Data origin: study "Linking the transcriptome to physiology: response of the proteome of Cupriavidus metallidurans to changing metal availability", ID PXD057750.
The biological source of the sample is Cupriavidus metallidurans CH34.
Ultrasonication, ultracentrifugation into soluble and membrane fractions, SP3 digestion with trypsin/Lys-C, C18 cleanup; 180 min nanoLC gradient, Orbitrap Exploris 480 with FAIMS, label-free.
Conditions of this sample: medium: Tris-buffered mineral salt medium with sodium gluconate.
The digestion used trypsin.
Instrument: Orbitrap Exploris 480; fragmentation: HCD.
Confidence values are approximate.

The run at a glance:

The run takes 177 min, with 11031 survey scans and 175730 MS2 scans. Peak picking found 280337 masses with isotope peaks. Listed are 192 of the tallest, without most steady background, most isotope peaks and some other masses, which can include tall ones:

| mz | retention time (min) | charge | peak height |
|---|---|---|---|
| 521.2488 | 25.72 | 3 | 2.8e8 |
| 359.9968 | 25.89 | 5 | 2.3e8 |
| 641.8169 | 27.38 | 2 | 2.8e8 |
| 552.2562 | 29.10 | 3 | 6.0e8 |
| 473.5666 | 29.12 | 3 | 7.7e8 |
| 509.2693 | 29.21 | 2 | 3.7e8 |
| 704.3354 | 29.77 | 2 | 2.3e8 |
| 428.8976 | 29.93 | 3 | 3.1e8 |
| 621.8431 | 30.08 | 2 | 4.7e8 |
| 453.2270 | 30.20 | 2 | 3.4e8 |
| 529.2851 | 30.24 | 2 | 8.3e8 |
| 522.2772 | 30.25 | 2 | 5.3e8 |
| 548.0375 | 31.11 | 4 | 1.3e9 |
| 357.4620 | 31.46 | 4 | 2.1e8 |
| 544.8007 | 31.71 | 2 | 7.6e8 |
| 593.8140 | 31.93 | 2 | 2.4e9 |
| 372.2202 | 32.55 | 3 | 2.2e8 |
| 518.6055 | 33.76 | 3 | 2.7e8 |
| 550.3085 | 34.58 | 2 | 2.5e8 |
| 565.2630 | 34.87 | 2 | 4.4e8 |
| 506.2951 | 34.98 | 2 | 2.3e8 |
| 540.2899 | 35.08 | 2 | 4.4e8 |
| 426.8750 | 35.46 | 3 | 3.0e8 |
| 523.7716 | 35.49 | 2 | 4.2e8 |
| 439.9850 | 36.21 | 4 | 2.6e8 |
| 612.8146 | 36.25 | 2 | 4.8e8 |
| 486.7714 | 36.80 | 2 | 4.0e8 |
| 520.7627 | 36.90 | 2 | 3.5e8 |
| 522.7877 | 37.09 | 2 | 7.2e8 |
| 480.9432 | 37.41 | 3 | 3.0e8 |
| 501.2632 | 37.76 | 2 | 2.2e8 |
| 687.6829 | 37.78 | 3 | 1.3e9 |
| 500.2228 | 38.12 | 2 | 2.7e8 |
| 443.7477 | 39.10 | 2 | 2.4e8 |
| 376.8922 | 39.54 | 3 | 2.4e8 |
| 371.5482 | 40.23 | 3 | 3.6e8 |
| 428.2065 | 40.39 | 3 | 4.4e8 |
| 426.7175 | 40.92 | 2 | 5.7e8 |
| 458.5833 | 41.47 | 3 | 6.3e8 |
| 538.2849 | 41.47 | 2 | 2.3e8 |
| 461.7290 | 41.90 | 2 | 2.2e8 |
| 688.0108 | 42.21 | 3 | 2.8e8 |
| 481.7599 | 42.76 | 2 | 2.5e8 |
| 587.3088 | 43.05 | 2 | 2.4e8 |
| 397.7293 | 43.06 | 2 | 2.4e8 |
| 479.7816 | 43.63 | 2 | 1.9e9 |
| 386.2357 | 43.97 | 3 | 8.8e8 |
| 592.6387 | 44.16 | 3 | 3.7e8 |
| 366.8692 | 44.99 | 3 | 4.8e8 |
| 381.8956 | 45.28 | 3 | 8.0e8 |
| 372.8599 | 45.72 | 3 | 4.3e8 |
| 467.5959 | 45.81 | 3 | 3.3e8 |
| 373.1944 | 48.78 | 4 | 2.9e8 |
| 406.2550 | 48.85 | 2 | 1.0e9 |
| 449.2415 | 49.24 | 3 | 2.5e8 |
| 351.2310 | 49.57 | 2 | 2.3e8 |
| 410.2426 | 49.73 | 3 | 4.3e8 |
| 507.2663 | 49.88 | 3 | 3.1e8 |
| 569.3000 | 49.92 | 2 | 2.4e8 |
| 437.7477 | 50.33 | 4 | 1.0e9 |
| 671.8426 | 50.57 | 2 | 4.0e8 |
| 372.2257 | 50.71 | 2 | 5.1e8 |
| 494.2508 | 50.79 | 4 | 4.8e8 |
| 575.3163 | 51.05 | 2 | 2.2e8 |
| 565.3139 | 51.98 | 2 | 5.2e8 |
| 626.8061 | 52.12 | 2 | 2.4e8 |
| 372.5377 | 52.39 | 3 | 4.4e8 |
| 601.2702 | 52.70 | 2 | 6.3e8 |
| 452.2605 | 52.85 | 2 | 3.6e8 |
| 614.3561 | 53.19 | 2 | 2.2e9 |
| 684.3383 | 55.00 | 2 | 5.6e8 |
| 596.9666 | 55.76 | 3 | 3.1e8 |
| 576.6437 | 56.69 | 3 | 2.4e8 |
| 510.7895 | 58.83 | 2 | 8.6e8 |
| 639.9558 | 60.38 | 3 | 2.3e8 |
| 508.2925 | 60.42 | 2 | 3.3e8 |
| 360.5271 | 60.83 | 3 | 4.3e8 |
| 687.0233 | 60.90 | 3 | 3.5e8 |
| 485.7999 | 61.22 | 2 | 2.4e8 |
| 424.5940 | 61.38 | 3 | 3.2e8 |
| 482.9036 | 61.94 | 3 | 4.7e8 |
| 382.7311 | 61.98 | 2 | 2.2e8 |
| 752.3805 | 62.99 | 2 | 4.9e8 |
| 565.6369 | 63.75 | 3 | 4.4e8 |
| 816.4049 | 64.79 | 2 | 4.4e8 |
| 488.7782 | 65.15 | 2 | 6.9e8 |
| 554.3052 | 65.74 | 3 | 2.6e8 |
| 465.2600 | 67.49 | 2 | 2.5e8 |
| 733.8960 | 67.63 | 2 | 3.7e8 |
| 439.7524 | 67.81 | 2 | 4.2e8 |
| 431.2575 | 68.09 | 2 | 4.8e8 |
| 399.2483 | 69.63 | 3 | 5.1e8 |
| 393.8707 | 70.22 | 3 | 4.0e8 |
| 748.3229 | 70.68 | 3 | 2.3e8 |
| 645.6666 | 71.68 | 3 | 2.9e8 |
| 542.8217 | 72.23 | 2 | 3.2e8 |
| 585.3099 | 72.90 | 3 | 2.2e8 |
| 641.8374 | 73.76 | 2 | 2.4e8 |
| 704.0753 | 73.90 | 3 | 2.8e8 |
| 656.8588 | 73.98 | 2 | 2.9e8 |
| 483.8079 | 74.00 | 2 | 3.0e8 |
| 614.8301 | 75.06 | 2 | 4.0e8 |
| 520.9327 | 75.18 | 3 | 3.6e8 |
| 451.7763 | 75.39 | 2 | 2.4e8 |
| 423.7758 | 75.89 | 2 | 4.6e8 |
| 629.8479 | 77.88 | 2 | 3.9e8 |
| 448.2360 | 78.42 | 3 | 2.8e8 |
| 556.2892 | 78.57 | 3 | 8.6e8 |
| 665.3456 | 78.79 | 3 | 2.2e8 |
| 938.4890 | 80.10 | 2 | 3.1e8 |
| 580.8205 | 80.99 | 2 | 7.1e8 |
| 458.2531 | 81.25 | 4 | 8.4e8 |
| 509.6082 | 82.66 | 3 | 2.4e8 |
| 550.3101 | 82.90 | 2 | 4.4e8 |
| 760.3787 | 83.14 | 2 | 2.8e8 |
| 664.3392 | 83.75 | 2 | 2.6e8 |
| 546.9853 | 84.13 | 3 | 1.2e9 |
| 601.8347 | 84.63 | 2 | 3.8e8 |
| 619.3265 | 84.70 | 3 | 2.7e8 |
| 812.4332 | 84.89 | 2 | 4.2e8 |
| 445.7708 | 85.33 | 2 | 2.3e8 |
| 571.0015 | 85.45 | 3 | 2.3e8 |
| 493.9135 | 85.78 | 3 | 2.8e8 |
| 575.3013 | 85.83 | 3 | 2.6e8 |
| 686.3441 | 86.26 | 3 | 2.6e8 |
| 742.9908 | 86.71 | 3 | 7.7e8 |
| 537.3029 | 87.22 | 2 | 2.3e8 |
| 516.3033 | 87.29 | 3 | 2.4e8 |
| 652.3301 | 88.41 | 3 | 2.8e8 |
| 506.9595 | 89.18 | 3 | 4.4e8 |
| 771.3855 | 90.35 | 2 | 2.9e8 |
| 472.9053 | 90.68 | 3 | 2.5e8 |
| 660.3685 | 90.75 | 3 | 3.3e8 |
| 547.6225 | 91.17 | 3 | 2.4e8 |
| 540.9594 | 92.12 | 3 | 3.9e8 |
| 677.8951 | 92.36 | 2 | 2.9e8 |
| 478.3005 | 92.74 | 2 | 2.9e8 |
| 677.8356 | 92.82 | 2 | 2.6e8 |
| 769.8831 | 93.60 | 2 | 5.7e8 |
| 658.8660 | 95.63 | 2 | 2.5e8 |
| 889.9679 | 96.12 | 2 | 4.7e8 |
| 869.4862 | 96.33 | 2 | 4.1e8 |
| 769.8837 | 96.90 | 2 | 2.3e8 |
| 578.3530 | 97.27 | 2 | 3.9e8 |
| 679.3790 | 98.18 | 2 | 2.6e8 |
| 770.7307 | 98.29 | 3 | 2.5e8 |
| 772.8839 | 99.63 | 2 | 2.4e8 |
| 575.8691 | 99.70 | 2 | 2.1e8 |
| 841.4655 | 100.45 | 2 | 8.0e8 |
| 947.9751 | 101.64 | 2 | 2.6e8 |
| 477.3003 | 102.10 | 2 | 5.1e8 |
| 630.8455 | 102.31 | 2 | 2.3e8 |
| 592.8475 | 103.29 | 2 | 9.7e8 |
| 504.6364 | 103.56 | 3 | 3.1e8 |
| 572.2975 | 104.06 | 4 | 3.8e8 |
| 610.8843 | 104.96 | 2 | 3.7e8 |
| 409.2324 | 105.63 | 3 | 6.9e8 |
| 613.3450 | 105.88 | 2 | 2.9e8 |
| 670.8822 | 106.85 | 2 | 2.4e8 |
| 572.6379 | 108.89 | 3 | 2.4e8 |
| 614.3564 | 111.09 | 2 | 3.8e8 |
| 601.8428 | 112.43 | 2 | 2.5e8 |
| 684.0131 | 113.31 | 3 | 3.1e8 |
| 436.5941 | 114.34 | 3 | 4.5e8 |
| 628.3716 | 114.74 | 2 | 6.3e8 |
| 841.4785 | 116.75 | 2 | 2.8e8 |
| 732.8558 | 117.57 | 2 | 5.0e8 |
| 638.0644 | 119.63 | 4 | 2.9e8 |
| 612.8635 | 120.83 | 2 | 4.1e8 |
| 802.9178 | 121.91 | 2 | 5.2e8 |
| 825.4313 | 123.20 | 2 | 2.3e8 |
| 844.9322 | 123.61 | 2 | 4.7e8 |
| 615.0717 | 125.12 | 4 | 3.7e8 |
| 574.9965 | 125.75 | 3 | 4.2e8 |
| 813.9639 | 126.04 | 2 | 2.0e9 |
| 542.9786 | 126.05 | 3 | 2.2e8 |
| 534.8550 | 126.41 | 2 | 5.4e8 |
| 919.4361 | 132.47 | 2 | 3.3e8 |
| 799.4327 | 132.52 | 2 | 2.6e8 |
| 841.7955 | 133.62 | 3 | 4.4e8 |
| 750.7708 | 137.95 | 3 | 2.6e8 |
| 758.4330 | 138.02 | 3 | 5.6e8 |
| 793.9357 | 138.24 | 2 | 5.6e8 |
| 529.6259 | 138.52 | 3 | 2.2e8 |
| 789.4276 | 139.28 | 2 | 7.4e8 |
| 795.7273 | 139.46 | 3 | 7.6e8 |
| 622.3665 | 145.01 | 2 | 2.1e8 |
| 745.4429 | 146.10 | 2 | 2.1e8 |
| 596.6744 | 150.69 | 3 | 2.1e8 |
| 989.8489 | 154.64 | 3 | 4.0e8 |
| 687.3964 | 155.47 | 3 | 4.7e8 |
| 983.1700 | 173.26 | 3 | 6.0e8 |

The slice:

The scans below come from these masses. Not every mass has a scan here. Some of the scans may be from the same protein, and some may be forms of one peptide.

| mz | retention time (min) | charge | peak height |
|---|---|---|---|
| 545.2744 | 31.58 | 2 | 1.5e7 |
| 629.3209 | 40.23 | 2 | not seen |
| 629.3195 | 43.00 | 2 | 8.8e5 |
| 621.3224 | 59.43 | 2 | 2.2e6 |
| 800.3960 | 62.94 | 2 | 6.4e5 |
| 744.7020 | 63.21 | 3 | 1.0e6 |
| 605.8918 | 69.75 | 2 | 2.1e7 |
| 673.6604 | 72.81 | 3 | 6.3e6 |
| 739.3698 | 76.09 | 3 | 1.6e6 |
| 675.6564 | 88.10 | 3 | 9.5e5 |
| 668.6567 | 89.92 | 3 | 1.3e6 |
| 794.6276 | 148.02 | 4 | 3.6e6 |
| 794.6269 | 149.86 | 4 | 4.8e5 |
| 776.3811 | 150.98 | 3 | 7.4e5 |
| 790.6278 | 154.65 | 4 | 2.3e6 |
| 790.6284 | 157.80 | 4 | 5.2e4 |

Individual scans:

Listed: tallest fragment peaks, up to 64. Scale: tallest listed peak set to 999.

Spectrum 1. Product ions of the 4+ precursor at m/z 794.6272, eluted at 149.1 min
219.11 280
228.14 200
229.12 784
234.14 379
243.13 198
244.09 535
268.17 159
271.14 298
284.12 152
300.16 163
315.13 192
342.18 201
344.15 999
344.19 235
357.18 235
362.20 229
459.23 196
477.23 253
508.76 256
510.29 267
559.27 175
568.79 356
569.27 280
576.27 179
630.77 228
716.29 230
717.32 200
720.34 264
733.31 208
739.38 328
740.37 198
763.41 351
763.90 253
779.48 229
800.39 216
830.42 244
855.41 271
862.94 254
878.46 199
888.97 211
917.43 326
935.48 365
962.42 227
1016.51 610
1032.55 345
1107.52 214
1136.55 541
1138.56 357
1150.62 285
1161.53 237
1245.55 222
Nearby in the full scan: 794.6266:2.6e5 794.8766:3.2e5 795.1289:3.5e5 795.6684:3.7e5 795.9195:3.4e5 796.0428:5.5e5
Interpreted peaks: 234.14 y2 +SK, 362.20 y3 +Q, 477.23 y4 +D, 720.34 y6 +GW, 630.77 y10(2+), 229.12 b2 +DL, 344.15 b3 +D, 717.32 b6 +LME, 344.19 y3-H2O, 1107.52 y20-H2O(2+), 271.14 internal-AAQ, 315.13 internal-NEA, 357.18 internal-EIN
Possible identities:
1) DLDLMEINEAFAAQALAVHQQM[Oxidation]GWDQSK	0.80
2) DLDLM[Oxidation]EINEAFAAQALAVHQQMGWDQSK	0.05
The fragments leave the site open.

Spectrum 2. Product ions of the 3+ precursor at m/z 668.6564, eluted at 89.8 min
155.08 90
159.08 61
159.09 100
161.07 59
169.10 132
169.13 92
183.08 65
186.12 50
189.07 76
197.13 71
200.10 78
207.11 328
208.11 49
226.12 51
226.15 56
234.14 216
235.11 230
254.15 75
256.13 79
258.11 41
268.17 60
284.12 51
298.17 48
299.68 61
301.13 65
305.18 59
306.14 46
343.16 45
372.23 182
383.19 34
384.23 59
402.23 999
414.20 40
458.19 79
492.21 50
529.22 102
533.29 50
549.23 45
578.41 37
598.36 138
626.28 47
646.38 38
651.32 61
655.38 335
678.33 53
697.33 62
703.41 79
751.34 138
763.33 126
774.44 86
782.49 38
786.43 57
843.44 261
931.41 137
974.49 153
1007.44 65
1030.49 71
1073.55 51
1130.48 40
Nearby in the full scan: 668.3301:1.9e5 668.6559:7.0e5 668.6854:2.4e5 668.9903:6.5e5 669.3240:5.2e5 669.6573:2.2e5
Interpreted peaks: 234.14 y2 +SK, 305.18 y3 +A, 402.23 y4 +P, 598.36 y6 +PV, 299.68 y6(2+), 655.38 y7 +G, 786.43 y8 +M, 843.44 y9 +G, 974.49 y10 +M, 1073.55 y11 +V, 235.11 b2 +AY, 306.14 b3 +A, 492.21 b5 +N[Deamidated]A, 549.23 b6 +G, 763.33 b8 +VD, 931.41 b10 +PA, 1030.49 b11 +V, 384.23 y4-H2O, 207.11 a2, 155.08 internal-GP, 159.08 internal-AS, 161.07 internal-MG-CO, 169.10 internal-PA, 169.13 internal-PV-CO, 189.07 internal-MG, 197.13 internal-PV, 254.15 internal-GPV, 256.13 internal-PAS, 258.11 internal-AN[Deamidated]A, 268.17 internal-PAV, 284.12 internal-DPA, 343.16 internal-N[Deamidated]AGV, 383.19 internal-VDPA
Possible identities:
1) AYAN[Deamidated]AGVDPAVMGMGPVPASK	0.95

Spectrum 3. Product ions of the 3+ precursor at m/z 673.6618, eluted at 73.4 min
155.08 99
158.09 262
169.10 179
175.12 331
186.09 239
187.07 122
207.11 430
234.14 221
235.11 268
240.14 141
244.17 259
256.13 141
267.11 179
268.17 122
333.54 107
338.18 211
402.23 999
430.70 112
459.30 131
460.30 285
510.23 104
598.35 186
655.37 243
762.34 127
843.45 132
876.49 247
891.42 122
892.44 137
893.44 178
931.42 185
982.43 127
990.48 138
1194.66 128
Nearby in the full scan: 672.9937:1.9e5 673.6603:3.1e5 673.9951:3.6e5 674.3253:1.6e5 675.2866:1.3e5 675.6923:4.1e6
Compared with scan 2, this peptide measures about 15.02 Da heavier. Recurring here: scan 2's b2, y2, y4, y6, y7 and y9.
Interpreted peaks: 234.14 y2 +SK, 402.23 y4 +PA, 598.35 y6 +PV, 655.37 y7 +G, 843.45 y9 +GM, 990.48 y10 +M[Oxidation], 235.11 b2 +AY, 762.34 b8, 207.11 a2, 256.13 internal-PAS, 268.17 internal-PAV
Possible identities:
1) AYANAGVDPAVM[Oxidation]GMGPVPASK	0.85
2) AYANAGVDPAVMGM[Oxidation]GPVPASK	0.05
The fragments leave the site open.

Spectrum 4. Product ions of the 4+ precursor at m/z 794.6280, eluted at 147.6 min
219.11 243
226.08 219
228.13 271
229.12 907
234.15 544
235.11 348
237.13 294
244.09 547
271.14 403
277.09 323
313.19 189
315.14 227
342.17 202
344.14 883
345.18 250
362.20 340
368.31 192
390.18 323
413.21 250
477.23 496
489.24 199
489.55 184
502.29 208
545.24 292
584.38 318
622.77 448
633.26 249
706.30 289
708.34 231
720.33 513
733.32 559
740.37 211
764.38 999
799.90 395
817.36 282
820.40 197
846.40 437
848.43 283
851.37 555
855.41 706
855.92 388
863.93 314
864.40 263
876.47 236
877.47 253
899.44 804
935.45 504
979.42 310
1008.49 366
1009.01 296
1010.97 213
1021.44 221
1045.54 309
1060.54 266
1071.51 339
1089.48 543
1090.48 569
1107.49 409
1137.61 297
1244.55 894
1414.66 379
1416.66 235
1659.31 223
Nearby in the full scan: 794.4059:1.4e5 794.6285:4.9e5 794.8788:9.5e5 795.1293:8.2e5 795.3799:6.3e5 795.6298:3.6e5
Interpreted peaks: 234.15 y2 +SK, 362.20 y3 +Q, 477.23 y4 +D, 720.33 y6 +GW, 851.37 y7 +M, 979.42 y8 +Q, 1107.49 y9 +Q, 1244.55 y10 +H, 622.77 y10(2+), 1414.66 y12 +AV, 764.38 y13(2+) +L, 799.90 y14(2+) +A, 863.93 y15(2+) +Q, 899.44 y16(2+) +A, 1008.49 y18(2+) +FA, 1416.66 y25(2+), 229.12 b2 +DL, 344.14 b3 +D, 733.32 b6 +LM[Oxidation]E, 846.40 b7 +I, 1089.48 b9 +NE, 345.18 y3-NH3, 1090.48 y9-NH3, 545.24 y9-H2O(2+), 855.41 y15-NH3(2+), 219.11 internal-AF, 226.08 internal-NE-H2O, 228.13 internal-IN, 244.09 internal-NE, 271.14 internal-AAQ, 277.09 internal-M[Oxidation]E, 313.19 internal-QAL, 489.24 internal-LDLM[Oxidation]
Possible identities:
1) DLDLM[Oxidation]EINEAFAAQALAVHQQMGWDQSK	0.99

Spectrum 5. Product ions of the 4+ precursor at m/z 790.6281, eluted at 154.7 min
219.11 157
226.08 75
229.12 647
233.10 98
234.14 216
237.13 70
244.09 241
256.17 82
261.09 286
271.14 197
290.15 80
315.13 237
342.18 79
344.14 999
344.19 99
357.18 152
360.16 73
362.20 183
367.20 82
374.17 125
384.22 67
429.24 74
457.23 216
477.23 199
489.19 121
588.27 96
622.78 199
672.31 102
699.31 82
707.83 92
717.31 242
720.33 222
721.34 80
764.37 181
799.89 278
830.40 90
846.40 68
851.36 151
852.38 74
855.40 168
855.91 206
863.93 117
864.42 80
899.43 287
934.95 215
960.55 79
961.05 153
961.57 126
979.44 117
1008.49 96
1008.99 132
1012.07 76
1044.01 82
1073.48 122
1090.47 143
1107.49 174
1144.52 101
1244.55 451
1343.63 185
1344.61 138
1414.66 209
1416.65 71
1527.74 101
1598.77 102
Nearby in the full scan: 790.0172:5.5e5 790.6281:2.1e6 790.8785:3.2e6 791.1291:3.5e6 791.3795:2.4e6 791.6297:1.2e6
Compared with scan 4, this peptide measures about 16.00 Da lighter. Shared peaks include scan 4's y10, y10(2+), y12, y13(2+), y14(2+), y15(2+), y16(2+) and y18(2+). Moved by the same mass: that scan's b6 to 717.31, b7 to 830.40, b9 to 1073.48.
Interpreted peaks: 234.14 y2 +SK, 362.20 y3 +Q, 477.23 y4 +D, 720.33 y6 +GW, 851.36 y7 +M, 979.44 y8 +Q, 1107.49 y9 +Q, 1244.55 y10 +H, 622.78 y10(2+), 1343.63 y11 +V, 672.31 y11(2+), 1414.66 y12 +A, 707.83 y12(2+), 1527.74 y13 +L, 764.37 y13(2+), 1598.77 y14 +A, 799.89 y14(2+), 863.93 y15(2+) +Q, 899.43 y16(2+) +A, 934.95 y17(2+) +A, 1008.49 y18(2+) +F, 1044.01 y19(2+) +A, 229.12 b2 +DL, 344.14 b3 +D, 457.23 b4 +L, 588.27 b5 +M, 717.31 b6 +E, 830.40 b7 +I, 1073.48 b9 +NE, 1144.52 b10 +A, 344.19 y3-H2O, 1090.47 y9-NH3, 855.40 y15-NH3(2+), 699.31 b6-H2O, 1344.61 b12-H2O, 1416.65 b13-NH3, 429.24 a4, 219.11 internal-AF, 226.08 internal-NE-H2O, 233.10 internal-ME-CO, 237.13 internal-VH, 244.09 internal-NE, 256.17 internal-ALA, 261.09 internal-ME, 271.14 internal-AAQ, 290.15 internal-AFA, 315.13 internal-NEA, 342.18 internal-AAQA, 357.18 internal-EIN, 360.16 internal-DLM, 374.17 internal-LME, 384.22 internal-AQAL, 855.91 y15-NH3(2+) isotope, 1008.99 y18(2+) isotope
Possible identities:
1) DLDLMEINEAFAAQALAVHQQMGWDQSK	0.99

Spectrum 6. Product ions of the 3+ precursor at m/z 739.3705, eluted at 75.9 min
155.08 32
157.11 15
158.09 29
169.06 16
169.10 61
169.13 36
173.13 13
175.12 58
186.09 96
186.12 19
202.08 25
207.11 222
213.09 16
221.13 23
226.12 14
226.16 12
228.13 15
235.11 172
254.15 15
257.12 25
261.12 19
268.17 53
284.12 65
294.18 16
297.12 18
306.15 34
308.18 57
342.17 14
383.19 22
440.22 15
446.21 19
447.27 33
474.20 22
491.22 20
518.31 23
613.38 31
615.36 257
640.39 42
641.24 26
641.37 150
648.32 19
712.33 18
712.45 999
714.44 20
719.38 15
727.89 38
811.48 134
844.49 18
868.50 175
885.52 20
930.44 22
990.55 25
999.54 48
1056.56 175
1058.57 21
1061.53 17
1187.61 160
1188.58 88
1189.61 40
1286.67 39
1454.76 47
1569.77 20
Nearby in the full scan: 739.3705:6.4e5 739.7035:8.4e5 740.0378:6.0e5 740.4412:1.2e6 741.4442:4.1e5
Interpreted peaks: 175.12 y1 +R, 447.27 y3 +SK[Carbamidomethyl], 518.31 y4 +A, 615.36 y5 +P, 308.18 y5(2+), 811.48 y7 +PV, 868.50 y8 +G, 999.54 y9 +M, 1056.56 y10 +G, 1187.61 y11 +M, 1286.67 y12 +V, 1454.76 y14 +PA, 727.89 y14(2+), 1569.77 y15 +D, 235.11 b2 +AY, 306.15 b3 +A, 491.22 b5 +NA, 930.44 b10, 157.11 y1-H2O, 158.09 y1-NH3, 719.38 y14-NH3(2+), 474.20 b5-NH3, 207.11 a2, 155.08 internal-GP, 169.10 internal-PA, 186.09 internal-AN, 213.09 internal-DP, 228.13 internal-AGV, 254.15 internal-GPV, 257.12 internal-ANA, 268.17 internal-PAV, 284.12 internal-DPA, 294.18 internal-PVP, 383.19 internal-VDPA
Possible identities:
1) AYANAGVDPAVMGMGPVPASK[Carbamidomethyl]R	0.75
2) none of these	0.25

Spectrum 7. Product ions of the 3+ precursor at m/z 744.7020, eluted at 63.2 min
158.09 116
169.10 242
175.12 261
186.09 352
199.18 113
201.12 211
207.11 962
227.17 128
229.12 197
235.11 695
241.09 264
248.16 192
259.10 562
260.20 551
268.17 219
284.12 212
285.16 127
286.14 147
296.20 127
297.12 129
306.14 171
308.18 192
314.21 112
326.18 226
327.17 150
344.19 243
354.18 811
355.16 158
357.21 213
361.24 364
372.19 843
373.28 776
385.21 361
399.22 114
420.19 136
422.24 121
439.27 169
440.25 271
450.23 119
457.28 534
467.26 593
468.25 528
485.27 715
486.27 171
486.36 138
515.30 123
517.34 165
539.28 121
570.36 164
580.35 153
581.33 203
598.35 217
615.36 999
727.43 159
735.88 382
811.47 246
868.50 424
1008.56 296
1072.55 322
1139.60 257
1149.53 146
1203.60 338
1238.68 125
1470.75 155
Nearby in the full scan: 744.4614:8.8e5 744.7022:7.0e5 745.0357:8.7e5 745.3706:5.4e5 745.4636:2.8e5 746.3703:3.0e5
Interpreted peaks: 175.12 y1 +R, 615.36 y5, 308.18 y5(2+), 811.47 y7 +PV, 868.50 y8 +G, 1072.55 y10 +GM[Oxidation], 1203.60 y11 +M, 1470.75 y14 +PAV, 735.88 y14(2+), 235.11 b2 +AY, 306.14 b3 +A, 420.19 b4 +N, 158.09 y1-NH3, 1008.56 y10-CH4SO, 1139.60 y11-CH4SO, 207.11 a2, 268.17 internal-PAV, 284.12 internal-DPA, 326.18 internal-ASK[Carbamidomethyl]-H2O, 344.19 internal-ASK[Carbamidomethyl]
Possible identities:
1) AYANAGVDPAVMGM[Oxidation]GPVPASK[Carbamidomethyl]R	0.35
2) none of these	0.65

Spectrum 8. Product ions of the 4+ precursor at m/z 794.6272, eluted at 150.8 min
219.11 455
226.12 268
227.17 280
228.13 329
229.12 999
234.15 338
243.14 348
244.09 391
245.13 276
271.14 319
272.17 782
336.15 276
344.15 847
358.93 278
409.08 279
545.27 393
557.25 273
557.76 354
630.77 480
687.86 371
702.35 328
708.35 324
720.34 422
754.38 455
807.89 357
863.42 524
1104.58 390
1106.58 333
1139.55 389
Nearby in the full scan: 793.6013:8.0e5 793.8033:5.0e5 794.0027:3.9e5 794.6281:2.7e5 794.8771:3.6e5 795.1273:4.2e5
Same precursor as scan 4, but 3 min later. A modification may sit on another residue here, which would move the fragments between the two sites. Shared peaks include that scan's b2, b3, y2 and y6.
Interpreted peaks: 234.15 y2 +SK, 720.34 y6, 630.77 y10(2+), 807.89 y14(2+), 863.42 y23(3+), 229.12 b2 +DL, 344.15 b3 +D, 271.14 internal-AAQ
Possible identities:
1) DLDLMEINEAFAAQALAVHQQM[Oxidation]GWDQSK	0.90

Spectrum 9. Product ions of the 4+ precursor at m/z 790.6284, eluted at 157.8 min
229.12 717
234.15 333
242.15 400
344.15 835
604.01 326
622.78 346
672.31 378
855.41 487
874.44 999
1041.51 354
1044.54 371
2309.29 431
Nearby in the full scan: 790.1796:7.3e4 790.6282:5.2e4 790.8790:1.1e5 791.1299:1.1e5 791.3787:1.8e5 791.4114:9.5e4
Same precursor as scan 5, but 3 min later. Recurring here: that scan's b2, b3, y2, y10(2+) and y11(2+).
Interpreted peaks: 234.15 y2 +SK, 622.78 y10(2+), 672.31 y11(2+) +V, 229.12 b2 +DL, 344.15 b3 +D, 855.41 y15-NH3(2+)
Possible identities:
1) DLDLMEINEAFAAQALAVHQQMGWDQSK	0.60
2) none of these	0.40

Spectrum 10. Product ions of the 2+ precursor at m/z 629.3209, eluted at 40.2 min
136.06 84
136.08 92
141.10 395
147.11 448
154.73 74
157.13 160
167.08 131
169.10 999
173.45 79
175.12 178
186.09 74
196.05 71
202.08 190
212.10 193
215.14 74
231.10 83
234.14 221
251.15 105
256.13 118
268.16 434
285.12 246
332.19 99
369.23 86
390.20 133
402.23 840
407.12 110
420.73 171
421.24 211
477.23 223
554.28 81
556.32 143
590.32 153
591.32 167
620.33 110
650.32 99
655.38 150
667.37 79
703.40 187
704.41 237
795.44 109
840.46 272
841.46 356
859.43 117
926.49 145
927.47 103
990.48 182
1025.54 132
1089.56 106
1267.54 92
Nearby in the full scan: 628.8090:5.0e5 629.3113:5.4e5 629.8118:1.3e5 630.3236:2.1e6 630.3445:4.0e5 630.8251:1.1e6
Relative to scan 3, the neutral mass is about 761.34 Da lighter. Shared peaks include that scan's y2, y4, y7 and y10.
Interpreted peaks: 147.11 y1 +K, 234.14 y2 +S, 402.23 y4 +PA, 655.38 y7 +GPV, 859.43 y9 +GM[Oxidation], 990.48 y10 +M, 1089.56 y11 +V, 169.10 b2 +PA, 268.16 b3 +V, 1025.54 y11-CH4SO, 141.10 a2, 256.13 internal-PAS
Possible identities:
1) PAVMGM[Oxidation]GPVPASK	0.98

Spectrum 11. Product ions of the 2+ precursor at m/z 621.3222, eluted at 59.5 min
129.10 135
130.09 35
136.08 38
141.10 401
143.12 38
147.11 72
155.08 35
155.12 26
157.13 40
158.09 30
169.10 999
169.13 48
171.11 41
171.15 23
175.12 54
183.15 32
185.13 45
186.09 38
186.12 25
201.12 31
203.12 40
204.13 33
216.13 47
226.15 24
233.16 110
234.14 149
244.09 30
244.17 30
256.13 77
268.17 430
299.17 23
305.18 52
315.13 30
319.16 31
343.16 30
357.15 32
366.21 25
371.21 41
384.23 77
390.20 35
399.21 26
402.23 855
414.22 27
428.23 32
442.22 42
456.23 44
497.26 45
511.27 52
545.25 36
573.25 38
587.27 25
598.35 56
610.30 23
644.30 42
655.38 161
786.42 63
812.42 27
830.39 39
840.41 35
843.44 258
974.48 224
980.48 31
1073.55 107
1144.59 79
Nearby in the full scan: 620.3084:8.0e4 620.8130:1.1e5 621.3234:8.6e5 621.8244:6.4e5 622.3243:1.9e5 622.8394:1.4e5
Compared with scan 10, this peptide measures about 16.00 Da lighter. Shared peaks include that scan's b2, b3, y1, y2, y4 and y7. Shifted by that mass: scan 10's y9 to 843.44, y10 to 974.48, y11 to 1073.55.
Interpreted peaks: 147.11 y1 +K, 234.14 y2 +S, 305.18 y3 +A, 402.23 y4 +P, 598.35 y6 +PV, 655.38 y7 +G, 786.42 y8 +M, 843.44 y9 +G, 974.48 y10 +M, 1073.55 y11 +V, 1144.59 y12 +A, 169.10 b2 +PA, 268.17 b3 +V, 399.21 b4 +M, 456.23 b5 +G, 587.27 b6 +M, 840.41 b9 +GPV, 129.10 y1-H2O, 130.09 y1-NH3, 216.13 y2-H2O, 384.23 y4-H2O, 141.10 a2, 371.21 a4, 428.23 a5, 143.12 internal-AV-CO, 155.08 internal-GP, 171.11 internal-AV, 256.13 internal-PAS
Possible identities:
1) PAVMGMGPVPASK	0.99

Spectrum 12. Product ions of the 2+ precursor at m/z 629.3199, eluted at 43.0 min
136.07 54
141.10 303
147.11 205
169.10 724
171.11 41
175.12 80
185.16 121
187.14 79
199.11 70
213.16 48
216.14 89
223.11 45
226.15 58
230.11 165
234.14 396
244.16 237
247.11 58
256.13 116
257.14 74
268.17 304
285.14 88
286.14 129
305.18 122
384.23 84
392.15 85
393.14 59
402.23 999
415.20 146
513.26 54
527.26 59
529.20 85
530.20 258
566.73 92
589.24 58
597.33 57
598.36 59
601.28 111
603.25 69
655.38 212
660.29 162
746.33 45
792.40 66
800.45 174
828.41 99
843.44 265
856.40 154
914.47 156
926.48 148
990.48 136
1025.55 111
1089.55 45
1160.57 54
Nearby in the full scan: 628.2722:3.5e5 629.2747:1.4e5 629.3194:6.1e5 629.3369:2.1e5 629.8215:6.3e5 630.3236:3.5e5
Same precursor as scan 10, but 3 min later. A modification may sit on another residue here, which would move the fragments between the two sites. The peaks in common include scan 10's b2, b3, y1, y2, y4, y7, y10 and y11.
Interpreted peaks: 147.11 y1 +K, 234.14 y2 +S, 305.18 y3 +A, 402.23 y4 +P, 598.36 y6 +PV, 655.38 y7 +G, 843.44 y9 +GM, 990.48 y10 +M[Oxidation], 1089.55 y11 +V, 1160.57 y12 +A, 169.10 b2 +PA, 268.17 b3 +V, 415.20 b4 +M[Oxidation], 603.25 b6 +GM, 660.29 b7 +G, 856.40 b9 +PV, 216.14 y2-H2O, 384.23 y4-H2O, 926.48 y10-CH4SO, 1025.55 y11-CH4SO, 792.40 b9-CH4SO, 141.10 a2, 828.41 a9, 171.11 internal-AV, 247.11 internal-VM[Oxidation], 256.13 internal-PAS
Possible identities:
1) PAVM[Oxidation]GMGPVPASK	0.99

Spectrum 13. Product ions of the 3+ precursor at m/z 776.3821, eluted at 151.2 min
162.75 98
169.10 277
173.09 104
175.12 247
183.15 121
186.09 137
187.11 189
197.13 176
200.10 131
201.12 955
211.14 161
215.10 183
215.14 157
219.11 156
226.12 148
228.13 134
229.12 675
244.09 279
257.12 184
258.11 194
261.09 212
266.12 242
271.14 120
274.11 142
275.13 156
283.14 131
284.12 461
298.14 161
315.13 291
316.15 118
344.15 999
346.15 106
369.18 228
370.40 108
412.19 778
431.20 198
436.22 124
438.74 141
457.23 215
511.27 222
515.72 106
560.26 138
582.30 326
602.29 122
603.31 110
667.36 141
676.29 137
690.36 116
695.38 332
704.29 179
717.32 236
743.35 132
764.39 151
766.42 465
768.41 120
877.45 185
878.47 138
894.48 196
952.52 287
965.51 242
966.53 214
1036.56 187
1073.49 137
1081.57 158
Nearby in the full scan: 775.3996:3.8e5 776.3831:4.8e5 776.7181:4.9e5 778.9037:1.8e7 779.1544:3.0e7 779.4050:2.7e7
Compared with scan 5, the neutral mass is about 832.36 Da lighter. Recurring here: scan 5's b2, b3, b4, b6 and b9. Shifted by that mass: that scan's y9 to 275.13 (y2 here), y10 to 412.19 (y3 here), y11 to 511.27 (y4 here), y12 to 582.30 (y5 here), y13 to 695.38 (y6 here).
Interpreted peaks: 275.13 y2 +QQ, 412.19 y3 +H, 511.27 y4 +V, 582.30 y5 +A, 695.38 y6 +L, 766.42 y7 +A, 894.48 y8 +Q, 965.51 y9 +A, 1036.56 y10 +A, 229.12 b2 +DL, 344.15 b3 +D, 457.23 b4 +L, 717.32 b6 +ME, 1073.49 b9 +INE, 257.12 y2-H2O, 258.11 y2-NH3, 283.14 y5-NH3(2+), 877.45 y8-NH3, 201.12 a2, 316.15 a3, 200.10 internal-AQ, 219.11 internal-AF, 228.13 internal-IN, 244.09 internal-NE, 261.09 internal-ME, 266.12 internal-HQ, 271.14 internal-AAQ, 315.13 internal-NEA
Possible identities:
1) DLDLMEINEAFAAQALAVHQQ	0.99

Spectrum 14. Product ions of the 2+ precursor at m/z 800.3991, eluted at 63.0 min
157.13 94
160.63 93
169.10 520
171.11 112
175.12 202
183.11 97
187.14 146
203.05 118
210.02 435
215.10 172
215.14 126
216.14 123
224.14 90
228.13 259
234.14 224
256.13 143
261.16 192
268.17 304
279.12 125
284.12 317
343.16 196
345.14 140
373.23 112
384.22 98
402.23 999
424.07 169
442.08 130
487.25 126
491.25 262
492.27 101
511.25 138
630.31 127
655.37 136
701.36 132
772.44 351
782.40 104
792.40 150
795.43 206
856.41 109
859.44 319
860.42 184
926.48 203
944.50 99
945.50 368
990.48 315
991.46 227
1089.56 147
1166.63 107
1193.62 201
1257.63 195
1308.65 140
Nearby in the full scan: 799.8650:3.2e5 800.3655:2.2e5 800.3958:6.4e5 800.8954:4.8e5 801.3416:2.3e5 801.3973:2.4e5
Against scan 10, this peptide measures about 342.16 Da heavier. Shared peaks include that scan's y2, y4, y7, y9, y10 and y11. Moved by the same mass: scan 10's b2 to 511.25 (b6 here).
Interpreted peaks: 234.14 y2 +SK, 402.23 y4 +PA, 655.37 y7 +GPV, 859.44 y9 +GM[Oxidation], 990.48 y10 +M, 1089.56 y11 +V, 1257.63 y13 +PA, 228.13 b3 +AGV, 343.16 b4 +D, 511.25 b6 +PA, 216.14 y2-H2O, 384.22 y4-H2O, 926.48 y10-CH4SO, 256.13 internal-PAS, 268.17 internal-PAV, 284.12 internal-DPA
Possible identities:
1) AGVDPAVMGM[Oxidation]GPVPASK	0.95

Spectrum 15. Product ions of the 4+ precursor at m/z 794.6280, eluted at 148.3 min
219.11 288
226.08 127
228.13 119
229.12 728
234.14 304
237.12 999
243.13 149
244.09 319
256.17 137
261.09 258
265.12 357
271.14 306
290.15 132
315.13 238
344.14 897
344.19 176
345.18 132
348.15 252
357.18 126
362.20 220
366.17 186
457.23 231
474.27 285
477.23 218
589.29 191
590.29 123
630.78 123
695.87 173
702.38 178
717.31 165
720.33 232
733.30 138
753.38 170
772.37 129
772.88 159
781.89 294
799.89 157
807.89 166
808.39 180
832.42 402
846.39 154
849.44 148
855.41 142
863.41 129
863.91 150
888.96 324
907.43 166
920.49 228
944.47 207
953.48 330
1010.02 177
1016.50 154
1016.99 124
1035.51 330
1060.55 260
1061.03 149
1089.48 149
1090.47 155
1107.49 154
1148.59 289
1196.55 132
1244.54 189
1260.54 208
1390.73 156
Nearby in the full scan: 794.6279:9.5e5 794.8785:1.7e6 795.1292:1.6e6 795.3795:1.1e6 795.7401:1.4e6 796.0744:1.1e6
Same precursor as scan 4. A modification may sit on another residue here, which would move the fragments between the two sites. Recurring here: scan 4's b2, b3, y2, y3, y4 and y6.
Interpreted peaks: 234.14 y2 +SK, 362.20 y3 +Q, 477.23 y4 +D, 720.33 y6 +GW, 1260.54 y10, 630.78 y10(2+), 772.37 y13(2+) +LAV, 807.89 y14(2+) +A, 907.43 y16(2+) +AQ, 1016.50 y18(2+) +FA, 863.41 y23(3+), 229.12 b2 +DL, 344.14 b3 +D, 457.23 b4 +L, 717.31 b6 +ME, 344.19 y3-H2O, 345.18 y3-NH3, 256.17 internal-ALA, 271.14 internal-AAQ, 290.15 internal-AFA, 315.13 internal-NEA, 348.15 internal-EAF, 357.18 internal-EIN, 772.88 y13(2+) isotope, 808.39 y14(2+) isotope
Possible identities:
1) DLDLMEINEAFAAQALAVHQQM[Oxidation]GWDQSK	0.85
2) DLDLM[Oxidation]EINEAFAAQALAVHQQMGWDQSK	0.15
The fragments leave the site open.

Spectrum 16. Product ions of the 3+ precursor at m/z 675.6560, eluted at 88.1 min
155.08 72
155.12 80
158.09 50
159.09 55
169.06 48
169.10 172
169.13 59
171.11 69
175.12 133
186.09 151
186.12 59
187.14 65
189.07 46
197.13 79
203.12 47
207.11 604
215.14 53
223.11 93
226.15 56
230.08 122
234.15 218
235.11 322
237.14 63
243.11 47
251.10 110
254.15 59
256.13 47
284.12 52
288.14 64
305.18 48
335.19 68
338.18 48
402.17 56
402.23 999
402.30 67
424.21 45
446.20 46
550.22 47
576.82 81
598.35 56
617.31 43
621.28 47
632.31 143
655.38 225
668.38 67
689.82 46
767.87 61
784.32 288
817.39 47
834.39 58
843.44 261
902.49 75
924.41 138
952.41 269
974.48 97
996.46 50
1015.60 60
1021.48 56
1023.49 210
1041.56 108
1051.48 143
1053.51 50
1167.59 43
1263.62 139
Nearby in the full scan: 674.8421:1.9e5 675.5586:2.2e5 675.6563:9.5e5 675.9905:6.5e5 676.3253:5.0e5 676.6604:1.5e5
Relative to scan 3, the neutral mass is about 5.98 Da heavier. Shared peaks include scan 3's b2, y2, y4, y6, y7 and y9.
Interpreted peaks: 234.15 y2 +SK, 305.18 y3 +A, 402.23 y4 +P, 598.35 y6 +PV, 655.38 y7 +G, 843.44 y9 +GM, 974.48 y10 +M, 689.82 y14(2+), 767.87 y16(2+) +GV, 235.11 b2 +AY, 784.32 b8, 952.41 b10 +PA, 1051.48 b11 +V, 207.11 a2, 924.41 a10, 1023.49 a11, 155.08 internal-GP, 158.09 internal-AN-CO, 169.10 internal-PA, 169.13 internal-PV-CO, 171.11 internal-AV, 186.09 internal-AN, 189.07 internal-MG, 197.13 internal-PV, 243.11 internal-NAG, 254.15 internal-GPV, 256.13 internal-PAS, 288.14 internal-VMG
Possible identities:
1) AYANAGVDPAVMGMGPVPASK + a sodium ion in place of a proton (+21.982 Da) (site open)	0.90

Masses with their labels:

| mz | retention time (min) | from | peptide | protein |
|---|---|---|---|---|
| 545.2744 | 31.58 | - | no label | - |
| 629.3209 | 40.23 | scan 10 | PAVMGM[Oxidation]GPVPASK | phaA |
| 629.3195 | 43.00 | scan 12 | PAVM[Oxidation]GMGPVPASK | phaA |
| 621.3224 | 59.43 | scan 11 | PAVMGMGPVPASK | phaA |
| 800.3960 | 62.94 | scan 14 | AGVDPAVMGM[Oxidation]GPVPASK | phaA |
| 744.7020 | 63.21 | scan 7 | AYANAGVDPAVMGM[Oxidation]GPVPASK[Carbamidomethyl]R (only a guess) | phaA, if the peptide is right |
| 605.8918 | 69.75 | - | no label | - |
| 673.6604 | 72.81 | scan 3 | AYANAGVDPAVM[Oxidation]GMGPVPASK (site uncertain) | phaA |
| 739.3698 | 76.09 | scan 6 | AYANAGVDPAVMGMGPVPASK[Carbamidomethyl]R (uncertain) | phaA, if the peptide is right |
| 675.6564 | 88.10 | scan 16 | AYANAGVDPAVMGMGPVPASK + a sodium ion in place of a proton (+21.982 Da) (site open) | phaA |
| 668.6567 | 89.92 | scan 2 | AYAN[Deamidated]AGVDPAVMGMGPVPASK | phaA |
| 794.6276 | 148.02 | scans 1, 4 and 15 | DLDLM[Oxidation]EINEAFAAQALAVHQQMGWDQSK | phaA |
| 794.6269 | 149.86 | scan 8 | DLDLMEINEAFAAQALAVHQQM[Oxidation]GWDQSK | phaA |
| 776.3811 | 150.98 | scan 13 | DLDLMEINEAFAAQALAVHQQ | phaA |
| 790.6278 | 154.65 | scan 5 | DLDLMEINEAFAAQALAVHQQMGWDQSK | phaA |
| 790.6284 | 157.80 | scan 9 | DLDLMEINEAFAAQALAVHQQMGWDQSK (uncertain) | phaA, if the peptide is right |

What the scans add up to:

- Scans 1, 2, 3, 4, 5, 8, 10, 11, 12, 13, 14, 15 and 16: 5 peptides of Acetyl-CoA acetyltransferase (Acetoacetyl-CoA thiolase) (phaA, Q1LNN6). These scans cover residues 278-298 and 310-337 of its 393 residues. Scans 6, 7 and 9 may belong here too.